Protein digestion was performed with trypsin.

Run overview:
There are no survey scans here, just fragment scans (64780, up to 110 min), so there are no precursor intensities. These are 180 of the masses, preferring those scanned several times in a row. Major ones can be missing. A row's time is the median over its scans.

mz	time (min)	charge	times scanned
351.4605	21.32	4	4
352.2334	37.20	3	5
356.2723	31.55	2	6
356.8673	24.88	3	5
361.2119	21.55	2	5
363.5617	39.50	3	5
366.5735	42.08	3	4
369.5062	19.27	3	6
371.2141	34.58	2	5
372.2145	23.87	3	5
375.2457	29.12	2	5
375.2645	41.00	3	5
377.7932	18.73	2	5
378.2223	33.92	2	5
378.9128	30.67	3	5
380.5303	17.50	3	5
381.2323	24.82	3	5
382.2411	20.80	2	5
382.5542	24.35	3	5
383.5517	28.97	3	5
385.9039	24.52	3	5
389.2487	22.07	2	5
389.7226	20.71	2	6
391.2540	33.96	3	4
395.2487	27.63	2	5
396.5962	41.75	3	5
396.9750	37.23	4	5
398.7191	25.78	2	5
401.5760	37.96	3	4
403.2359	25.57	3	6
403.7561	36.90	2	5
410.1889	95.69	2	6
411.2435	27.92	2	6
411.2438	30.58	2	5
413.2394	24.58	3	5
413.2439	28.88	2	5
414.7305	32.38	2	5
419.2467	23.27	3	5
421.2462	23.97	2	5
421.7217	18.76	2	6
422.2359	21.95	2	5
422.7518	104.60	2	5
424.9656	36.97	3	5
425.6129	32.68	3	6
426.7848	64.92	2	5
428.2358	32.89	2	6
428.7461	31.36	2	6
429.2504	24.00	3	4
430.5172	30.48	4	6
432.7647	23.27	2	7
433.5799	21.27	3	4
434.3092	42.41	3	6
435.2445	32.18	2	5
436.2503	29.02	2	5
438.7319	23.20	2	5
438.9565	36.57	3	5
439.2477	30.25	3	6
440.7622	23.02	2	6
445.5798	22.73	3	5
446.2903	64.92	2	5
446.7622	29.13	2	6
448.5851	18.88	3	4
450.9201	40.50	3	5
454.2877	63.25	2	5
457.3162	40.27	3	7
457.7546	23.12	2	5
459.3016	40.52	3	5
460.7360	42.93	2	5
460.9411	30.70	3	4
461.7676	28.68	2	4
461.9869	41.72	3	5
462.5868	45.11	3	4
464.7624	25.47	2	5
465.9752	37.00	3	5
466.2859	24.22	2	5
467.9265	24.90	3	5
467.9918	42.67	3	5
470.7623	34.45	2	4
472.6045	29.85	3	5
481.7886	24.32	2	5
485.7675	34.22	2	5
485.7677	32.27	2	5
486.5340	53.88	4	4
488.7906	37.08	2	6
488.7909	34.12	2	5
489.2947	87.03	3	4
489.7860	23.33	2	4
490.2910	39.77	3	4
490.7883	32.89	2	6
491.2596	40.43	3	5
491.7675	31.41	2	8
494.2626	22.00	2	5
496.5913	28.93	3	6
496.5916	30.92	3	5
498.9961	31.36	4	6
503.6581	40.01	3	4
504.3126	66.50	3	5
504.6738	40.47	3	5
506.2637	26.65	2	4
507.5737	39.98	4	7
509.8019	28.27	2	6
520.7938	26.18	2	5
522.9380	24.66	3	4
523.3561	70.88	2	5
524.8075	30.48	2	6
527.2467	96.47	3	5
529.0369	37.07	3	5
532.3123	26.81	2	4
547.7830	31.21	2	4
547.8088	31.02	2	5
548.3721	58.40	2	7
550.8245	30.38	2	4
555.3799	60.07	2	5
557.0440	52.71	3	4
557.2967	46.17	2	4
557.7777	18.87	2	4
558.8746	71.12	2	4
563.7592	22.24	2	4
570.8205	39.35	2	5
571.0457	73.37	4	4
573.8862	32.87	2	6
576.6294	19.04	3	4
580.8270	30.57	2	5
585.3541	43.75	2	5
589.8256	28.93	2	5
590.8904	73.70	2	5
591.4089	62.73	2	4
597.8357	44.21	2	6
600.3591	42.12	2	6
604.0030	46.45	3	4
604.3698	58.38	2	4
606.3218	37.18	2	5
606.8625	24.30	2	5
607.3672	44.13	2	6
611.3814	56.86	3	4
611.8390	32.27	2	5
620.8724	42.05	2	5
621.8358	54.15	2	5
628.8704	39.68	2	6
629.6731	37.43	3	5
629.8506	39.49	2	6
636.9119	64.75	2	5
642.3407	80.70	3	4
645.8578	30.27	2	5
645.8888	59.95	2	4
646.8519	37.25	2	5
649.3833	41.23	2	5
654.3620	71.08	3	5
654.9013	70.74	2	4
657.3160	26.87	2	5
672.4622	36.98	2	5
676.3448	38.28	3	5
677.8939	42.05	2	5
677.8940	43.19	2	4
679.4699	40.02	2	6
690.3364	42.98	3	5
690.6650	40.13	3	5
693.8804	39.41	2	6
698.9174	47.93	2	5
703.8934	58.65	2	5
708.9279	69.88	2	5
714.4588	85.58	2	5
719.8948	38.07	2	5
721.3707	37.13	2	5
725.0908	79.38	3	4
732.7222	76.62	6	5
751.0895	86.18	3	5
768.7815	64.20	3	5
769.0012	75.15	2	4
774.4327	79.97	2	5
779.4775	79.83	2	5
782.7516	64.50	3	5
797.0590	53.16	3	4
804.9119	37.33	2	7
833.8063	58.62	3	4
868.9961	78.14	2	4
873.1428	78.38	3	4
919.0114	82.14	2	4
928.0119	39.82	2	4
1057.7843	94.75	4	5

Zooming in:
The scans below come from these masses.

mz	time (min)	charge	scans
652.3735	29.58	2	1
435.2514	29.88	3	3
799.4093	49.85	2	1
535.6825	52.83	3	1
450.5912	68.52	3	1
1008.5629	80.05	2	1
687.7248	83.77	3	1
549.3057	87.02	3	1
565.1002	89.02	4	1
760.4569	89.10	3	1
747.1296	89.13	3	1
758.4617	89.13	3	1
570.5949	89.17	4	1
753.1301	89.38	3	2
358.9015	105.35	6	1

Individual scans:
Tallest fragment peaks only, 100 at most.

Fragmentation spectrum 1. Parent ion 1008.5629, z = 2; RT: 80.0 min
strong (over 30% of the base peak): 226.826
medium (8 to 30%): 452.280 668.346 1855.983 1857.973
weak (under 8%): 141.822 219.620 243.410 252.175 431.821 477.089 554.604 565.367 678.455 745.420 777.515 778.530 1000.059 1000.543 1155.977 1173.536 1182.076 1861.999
Matched peaks:
ion	m/z
y5	668.346
b1	452.280
b2	565.367
b3	678.455
b4	777.515
p-NH3++	1000.059
First choice: (+304.21)-FLLVTQNIDNLHER
Conf.: 0.90

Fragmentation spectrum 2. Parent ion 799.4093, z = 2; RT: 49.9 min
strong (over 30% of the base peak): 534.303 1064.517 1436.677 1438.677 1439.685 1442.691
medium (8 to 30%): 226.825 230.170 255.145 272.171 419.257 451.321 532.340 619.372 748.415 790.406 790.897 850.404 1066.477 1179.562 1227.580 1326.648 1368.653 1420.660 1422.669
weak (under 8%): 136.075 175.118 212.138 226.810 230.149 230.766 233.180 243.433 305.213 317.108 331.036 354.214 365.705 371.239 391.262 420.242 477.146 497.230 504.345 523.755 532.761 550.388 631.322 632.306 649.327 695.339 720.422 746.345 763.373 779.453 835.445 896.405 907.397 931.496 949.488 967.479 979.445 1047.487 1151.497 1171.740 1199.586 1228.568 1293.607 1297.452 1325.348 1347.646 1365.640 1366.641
Matched peaks:
ion	m/z
y1	175.118
y2	272.171
y3	371.239
y4	534.303
y5	649.327
y6	763.373
y7	850.404
y8	979.445
y9	1066.477
y10	1179.562
b1	419.257
b2	532.340
b3	619.372
b4	748.415
b5	835.445
b6	949.488
b7	1064.517
b8	1227.580
b9	1326.648
y2-NH3	255.145
y3-NH3	354.214
y5-H2O	631.322
y5-NH3	632.306
y6-NH3	746.345
b7-NH3	1047.487
a1	391.262
a2	504.345
a4	720.422
a8	1199.586
p-H2O++	790.406
p-NH3++	790.897
int SND	317.108
immonium Y	136.075
cleaved tag	305.213
First choice: (+304.21)-NLSESNDYVPR
Conf.: 0.99

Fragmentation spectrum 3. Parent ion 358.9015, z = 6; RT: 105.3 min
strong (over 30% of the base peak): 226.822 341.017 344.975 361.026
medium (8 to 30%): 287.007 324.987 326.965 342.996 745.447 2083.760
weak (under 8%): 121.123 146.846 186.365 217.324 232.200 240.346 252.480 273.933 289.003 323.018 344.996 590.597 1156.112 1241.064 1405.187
Matched peaks: none
First choice: no peptide assigned

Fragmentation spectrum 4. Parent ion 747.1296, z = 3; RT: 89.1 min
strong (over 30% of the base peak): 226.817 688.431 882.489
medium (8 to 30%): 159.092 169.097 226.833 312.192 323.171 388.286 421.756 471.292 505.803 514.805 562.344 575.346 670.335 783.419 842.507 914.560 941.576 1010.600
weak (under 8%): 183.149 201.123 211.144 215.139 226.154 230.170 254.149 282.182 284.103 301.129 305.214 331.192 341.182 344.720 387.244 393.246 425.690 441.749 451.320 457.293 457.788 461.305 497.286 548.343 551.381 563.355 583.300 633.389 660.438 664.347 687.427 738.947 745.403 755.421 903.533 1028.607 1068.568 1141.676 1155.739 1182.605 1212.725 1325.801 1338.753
Matched peaks:
ion	m/z
y1	451.320
y2	562.344
y3	633.389
y6	914.560
y6++	457.788
b2	461.305
b3	575.346
b4	688.431
b6	842.507
b7	941.576
b8	1028.607
b9	1141.676
b10	1212.725
b11	1325.801
b8-H2O	1010.600
a4	660.438
int PGV	254.149
int ALP	282.182
int PGVS	341.182
cleaved tag	305.214
First choice: (+304.21)-GVNLPGVSIALPALAE(-18.01)K(+304.21)
Conf.: 0.90

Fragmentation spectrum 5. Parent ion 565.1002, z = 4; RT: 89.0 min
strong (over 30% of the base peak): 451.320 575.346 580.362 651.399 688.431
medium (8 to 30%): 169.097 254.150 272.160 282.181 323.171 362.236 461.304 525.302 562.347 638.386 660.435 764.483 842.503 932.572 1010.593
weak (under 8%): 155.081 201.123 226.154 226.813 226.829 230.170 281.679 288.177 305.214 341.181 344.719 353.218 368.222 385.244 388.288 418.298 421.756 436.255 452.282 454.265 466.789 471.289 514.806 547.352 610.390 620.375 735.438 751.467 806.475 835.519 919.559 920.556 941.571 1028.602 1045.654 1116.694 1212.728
Relative to scan 4, the neutral mass is about 18.00 Da heavier. Shared peaks include that scan's b2, b3, b4, b6, b7, b8, b10 and y1. Shifted by that mass, divided by the ion's charge: that scan's y2 to 580.362, y3 to 651.399, y6 to 932.572, y6++ to 466.789.
Matched peaks:
ion	m/z
y1	451.320
y2	580.362
y3	651.399
y4	764.483
y5	835.519
y6	932.572
y6++	466.789
y7	1045.654
y8	1116.694
b1	362.236
b2	461.304
b3	575.346
b4	688.431
b6	842.503
b7	941.571
b8	1028.602
b10	1212.728
y2-H2O	562.347
y2-H2O++	281.679
b8-H2O	1010.593
a3	547.352
a4	660.435
int PG	155.081
int PA	169.097
int SI	201.123
int PGV	254.150
int SIA	272.160
int ALP	282.181
int PGVS	341.181
int ALPA	353.218
int SIAL	385.244
int PGVSI	454.265
int PGVSIA	525.302
cleaved tag	305.214
First choice: (+304.21)-GVNLPGVSIALPALAEK(+304.21)
Conf.: 0.99

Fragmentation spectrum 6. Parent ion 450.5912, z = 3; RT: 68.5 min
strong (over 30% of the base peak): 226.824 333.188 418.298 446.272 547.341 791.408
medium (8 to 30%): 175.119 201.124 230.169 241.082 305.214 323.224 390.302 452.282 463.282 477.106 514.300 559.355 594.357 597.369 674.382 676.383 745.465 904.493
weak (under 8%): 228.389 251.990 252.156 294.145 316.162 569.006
Matched peaks:
ion	m/z
y1	175.119
y3	333.188
y4	446.272
y5	559.355
y6	674.382
b1	418.298
b2	547.341
b3	676.383
b4	791.408
b5	904.493
y3-NH3	316.162
a1	390.302
cleaved tag	305.214
First choice: (+304.21)-IEEDLLGTR
Conf.: 0.99

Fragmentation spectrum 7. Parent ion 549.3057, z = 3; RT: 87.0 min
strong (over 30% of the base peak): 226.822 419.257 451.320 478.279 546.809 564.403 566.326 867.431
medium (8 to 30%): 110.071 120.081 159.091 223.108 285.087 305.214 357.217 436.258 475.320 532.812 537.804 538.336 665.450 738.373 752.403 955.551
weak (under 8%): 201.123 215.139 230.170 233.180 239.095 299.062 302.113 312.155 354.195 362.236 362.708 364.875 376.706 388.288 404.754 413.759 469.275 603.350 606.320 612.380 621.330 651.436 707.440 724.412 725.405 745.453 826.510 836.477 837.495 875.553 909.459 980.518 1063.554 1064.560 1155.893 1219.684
Matched peaks:
ion	m/z
y2	223.108
b1	362.236
b2	475.320
b3	612.380
b4++	357.217
b5	826.510
b5++	413.759
b6	955.551
b6++	478.279
b7++	546.809
b8++	603.350
b5-H2O++	404.754
b6-H2O++	469.275
b7-H2O++	537.804
immonium H	110.071
immonium F	120.081
cleaved tag	305.214
First choice: (+304.21)-GIHTLEHLFAGF
Conf.: 0.99

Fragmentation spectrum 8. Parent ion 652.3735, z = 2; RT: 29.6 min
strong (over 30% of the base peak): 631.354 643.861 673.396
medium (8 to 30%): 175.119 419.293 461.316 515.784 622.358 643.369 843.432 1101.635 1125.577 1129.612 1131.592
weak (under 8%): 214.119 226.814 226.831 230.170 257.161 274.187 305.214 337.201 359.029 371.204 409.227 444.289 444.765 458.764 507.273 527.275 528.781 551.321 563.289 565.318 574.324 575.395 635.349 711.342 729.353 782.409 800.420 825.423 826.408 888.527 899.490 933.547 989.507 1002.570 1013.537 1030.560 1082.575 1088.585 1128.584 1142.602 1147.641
Matched peaks:
ion	m/z
y1	175.119
y2	274.187
y6	631.354
y8	843.432
b1	461.316
b3	673.396
b5++	409.227
b6++	458.764
b7	1030.560
b7++	515.784
b8++	565.318
y2-NH3	257.161
y3-NH3	371.204
y7-NH3	729.353
y8-H2O	825.423
y8-NH3	826.408
b5-NH3	800.420
b6-NH3	899.490
b7-NH3	1013.537
b7-NH3++	507.273
a7	1002.570
p-H2O++	643.369
p-NH3++	643.861
int VN	214.119
cleaved tag	305.214
First choice: (+304.21)-RPDGSVNVR
Conf.: 0.99

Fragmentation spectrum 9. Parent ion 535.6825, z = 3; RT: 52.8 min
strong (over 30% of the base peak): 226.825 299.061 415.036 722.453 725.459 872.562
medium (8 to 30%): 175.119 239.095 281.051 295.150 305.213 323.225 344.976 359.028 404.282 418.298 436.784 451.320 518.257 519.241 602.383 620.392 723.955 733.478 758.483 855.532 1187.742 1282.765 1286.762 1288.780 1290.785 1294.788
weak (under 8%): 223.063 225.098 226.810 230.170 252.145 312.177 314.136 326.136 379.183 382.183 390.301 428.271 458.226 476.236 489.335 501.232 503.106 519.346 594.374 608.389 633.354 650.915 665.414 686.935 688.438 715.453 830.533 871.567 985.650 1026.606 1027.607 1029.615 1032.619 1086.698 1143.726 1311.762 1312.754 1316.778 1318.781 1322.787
Matched peaks:
ion	m/z
y1	175.119
y5	872.562
y5++	436.784
y6	985.650
y7	1086.698
y8	1187.742
y8++	594.374
b1	418.298
b2	519.346
b3	620.392
b4	733.478
b5	830.533
y4-NH3	758.483
y5-NH3	855.532
y5-NH3++	428.271
b3-H2O	602.383
a1	390.301
cleaved tag	305.213
First choice: (+304.21)-ITTLPPAK(+304.21)R
Conf.: 0.99

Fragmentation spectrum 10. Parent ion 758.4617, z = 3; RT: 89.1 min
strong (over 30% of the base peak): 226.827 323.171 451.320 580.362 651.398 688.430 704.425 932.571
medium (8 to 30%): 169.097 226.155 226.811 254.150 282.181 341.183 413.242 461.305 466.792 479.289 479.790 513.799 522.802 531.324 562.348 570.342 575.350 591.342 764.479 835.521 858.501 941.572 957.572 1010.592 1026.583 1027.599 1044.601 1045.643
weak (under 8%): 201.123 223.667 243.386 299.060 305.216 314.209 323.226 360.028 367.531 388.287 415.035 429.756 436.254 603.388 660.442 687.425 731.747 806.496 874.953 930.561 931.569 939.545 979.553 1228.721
Against scan 5, this peptide measures about 15.99 Da heavier. The peaks in common include that scan's b4, y1, y2, y3, y4, y5, y6 and y6++. Shifted by that mass: scan 5's b6 to 858.501, b7 to 957.572, b8 to 1044.601, b10 to 1228.721.
Matched peaks:
ion	m/z
y1	451.320
y2	580.362
y3	651.398
y4	764.479
y5	835.521
y6	932.571
y6++	466.792
b2	461.305
b3	575.350
b4	688.430
b6	858.501
b7	957.572
b8	1044.601
b10	1228.721
y2-H2O	562.348
b8-H2O	1026.583
int PA	169.097
int SI	201.123
int ALP	282.181
int NLP(+15.99)	341.183
cleaved tag	305.216
First choice: (+304.21)-GVNLP(+15.99)GVSIALPALAEK(+304.21)
Conf.: 0.60

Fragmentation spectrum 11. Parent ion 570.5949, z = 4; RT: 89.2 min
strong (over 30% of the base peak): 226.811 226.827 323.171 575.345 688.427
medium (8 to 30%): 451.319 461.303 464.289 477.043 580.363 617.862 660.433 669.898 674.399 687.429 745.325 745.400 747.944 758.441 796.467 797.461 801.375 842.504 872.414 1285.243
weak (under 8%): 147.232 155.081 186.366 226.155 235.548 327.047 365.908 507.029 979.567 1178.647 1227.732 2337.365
Matched peaks:
ion	m/z
y1	451.319
y10++	669.898
y12++	747.944
y13++	796.467
b2	461.303
b3	575.345
b4	688.427
b6	842.504
a4	660.433
First choice: (+304.21)-GVNLPGVSIALPALAEK(+304.21) + a sodium ion in place of a proton (+21.982 Da) (site open)
Conf.: 0.40

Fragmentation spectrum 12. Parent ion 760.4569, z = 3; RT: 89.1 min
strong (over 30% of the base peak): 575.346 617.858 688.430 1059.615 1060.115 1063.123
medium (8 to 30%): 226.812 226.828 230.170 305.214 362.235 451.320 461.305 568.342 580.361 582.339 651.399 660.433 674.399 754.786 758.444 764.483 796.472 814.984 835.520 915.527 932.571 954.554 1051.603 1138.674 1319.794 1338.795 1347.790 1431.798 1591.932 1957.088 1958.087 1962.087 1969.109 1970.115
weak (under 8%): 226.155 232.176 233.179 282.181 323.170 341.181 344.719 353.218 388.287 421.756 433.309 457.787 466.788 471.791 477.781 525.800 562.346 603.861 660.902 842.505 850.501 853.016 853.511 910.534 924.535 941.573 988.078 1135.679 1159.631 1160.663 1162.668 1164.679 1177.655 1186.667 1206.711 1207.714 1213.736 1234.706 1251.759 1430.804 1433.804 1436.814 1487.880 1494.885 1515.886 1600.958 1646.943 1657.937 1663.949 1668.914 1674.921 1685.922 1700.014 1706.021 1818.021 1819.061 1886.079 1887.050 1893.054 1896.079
Matched peaks: none
First choice: not identified

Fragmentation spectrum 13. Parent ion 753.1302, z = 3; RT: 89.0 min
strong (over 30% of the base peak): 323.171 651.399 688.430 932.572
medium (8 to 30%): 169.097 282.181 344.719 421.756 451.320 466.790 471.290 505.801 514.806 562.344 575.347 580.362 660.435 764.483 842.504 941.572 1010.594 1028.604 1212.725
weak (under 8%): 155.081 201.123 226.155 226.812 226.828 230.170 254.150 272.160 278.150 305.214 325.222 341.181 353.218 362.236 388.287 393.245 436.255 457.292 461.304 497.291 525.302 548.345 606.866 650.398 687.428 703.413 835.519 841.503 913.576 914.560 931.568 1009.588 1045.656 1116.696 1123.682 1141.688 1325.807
Same neutral mass as scan 5, in a different charge state and at about the same time. Shared peaks include scan 5's y2, y3, y4, y5, y6, y6++, y7 and y8.
Matched peaks:
ion	m/z
y1	451.320
y2	580.362
y3	651.399
y4	764.483
y5	835.519
y6	932.572
y6++	466.790
y7	1045.656
y8	1116.696
b1	362.236
b2	461.304
b3	575.347
b4	688.430
b6	842.504
b7	941.572
b8	1028.604
b9	1141.688
b10	1212.725
b11	1325.807
y6-H2O	914.560
y10-NH3++	650.398
b8-H2O	1010.594
b9-H2O	1123.682
a4	660.435
a7	913.576
int PG	155.081
int PA	169.097
int SI	201.123
int PGV	254.150
int SIA	272.160
int ALP	282.181
int PGVS	341.181
int ALPA	353.218
int PGVSIA	525.302
cleaved tag	305.214
First choice: (+304.21)-GVNLPGVSIALPALAEK(+304.21)
Conf.: 0.99

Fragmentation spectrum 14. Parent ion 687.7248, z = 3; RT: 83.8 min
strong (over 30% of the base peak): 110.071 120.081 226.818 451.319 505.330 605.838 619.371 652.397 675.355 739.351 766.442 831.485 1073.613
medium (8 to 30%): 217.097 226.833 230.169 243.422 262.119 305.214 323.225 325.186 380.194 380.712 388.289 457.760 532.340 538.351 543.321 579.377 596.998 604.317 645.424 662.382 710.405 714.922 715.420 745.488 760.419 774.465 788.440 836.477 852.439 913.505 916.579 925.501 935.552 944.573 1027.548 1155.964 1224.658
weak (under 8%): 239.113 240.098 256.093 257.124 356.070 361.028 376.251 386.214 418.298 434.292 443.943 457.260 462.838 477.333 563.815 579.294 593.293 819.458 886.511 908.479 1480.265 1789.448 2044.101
Matched peaks:
ion	m/z
y1	451.319
y2	579.377
y4	836.477
y5	935.552
b2	505.330
b3	652.397
b4	766.442
b5	913.505
b6	1027.548
y1-NH3	434.292
y4-NH3	819.458
a2	477.333
immonium F	120.081
cleaved tag	305.214
First choice: (+304.21)-SLFNFNVVEQQK(+304.21)
Conf.: 0.99
Looks chimeric with: (+304.21)-LNLEGLEHIAAFM(+15.99)QR (3+), giving b2 532.340, b3 645.424, y6 739.351, b4 774.465, b5 831.485, y7 852.439, b6 944.573, b7 1073.613

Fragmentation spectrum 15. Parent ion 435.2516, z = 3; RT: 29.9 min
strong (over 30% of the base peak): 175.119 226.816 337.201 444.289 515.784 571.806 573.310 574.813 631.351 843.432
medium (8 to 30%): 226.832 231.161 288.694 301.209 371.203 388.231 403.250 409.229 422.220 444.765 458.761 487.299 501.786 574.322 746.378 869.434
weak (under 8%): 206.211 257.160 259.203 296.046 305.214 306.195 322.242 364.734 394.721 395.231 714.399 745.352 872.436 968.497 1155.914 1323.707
The same neutral mass as scan 8, in a different charge state and at about the same time. Shared peaks include scan 8's b5++, b6++, b7++, y1, y6 and y8.
Matched peaks:
ion	m/z
y1	175.119
y3	388.231
y4	487.299
y6	631.351
y7	746.378
y8	843.432
y8++	422.220
b1++	231.161
b3++	337.201
b5++	409.229
b6++	458.761
b7++	515.784
y2-NH3	257.160
y3-NH3	371.203
cleaved tag	305.214
First choice: (+304.21)-RPDGSVNVR
Conf.: 0.99

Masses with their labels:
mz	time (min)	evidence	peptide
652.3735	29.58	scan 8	(+304.21)-RPDGSVNVR
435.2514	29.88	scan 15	(+304.21)-RPDGSVNVR
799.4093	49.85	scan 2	(+304.21)-NLSESNDYVPR
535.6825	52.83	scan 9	(+304.21)-ITTLPPAK(+304.21)R
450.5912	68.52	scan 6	(+304.21)-IEEDLLGTR
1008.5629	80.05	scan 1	(+304.21)-FLLVTQNIDNLHER
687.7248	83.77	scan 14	(+304.21)-SLFNFNVVEQQK(+304.21)
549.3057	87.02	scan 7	(+304.21)-GIHTLEHLFAGF
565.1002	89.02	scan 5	(+304.21)-GVNLPGVSIALPALAEK(+304.21)
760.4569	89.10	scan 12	unassigned
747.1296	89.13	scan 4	(+304.21)-GVNLPGVSIALPALAE(-18.01)K(+304.21)
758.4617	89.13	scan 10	(+304.21)-GVNLP(+15.99)GVSIALPALAEK(+304.21) (uncertain)
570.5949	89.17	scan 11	(+304.21)-GVNLPGVSIALPALAEK(+304.21) with a sodium ion in place of a proton (+21.982 Da); the site is not settled (only a guess)
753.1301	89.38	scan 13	(+304.21)-GVNLPGVSIALPALAEK(+304.21)
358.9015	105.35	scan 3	unassigned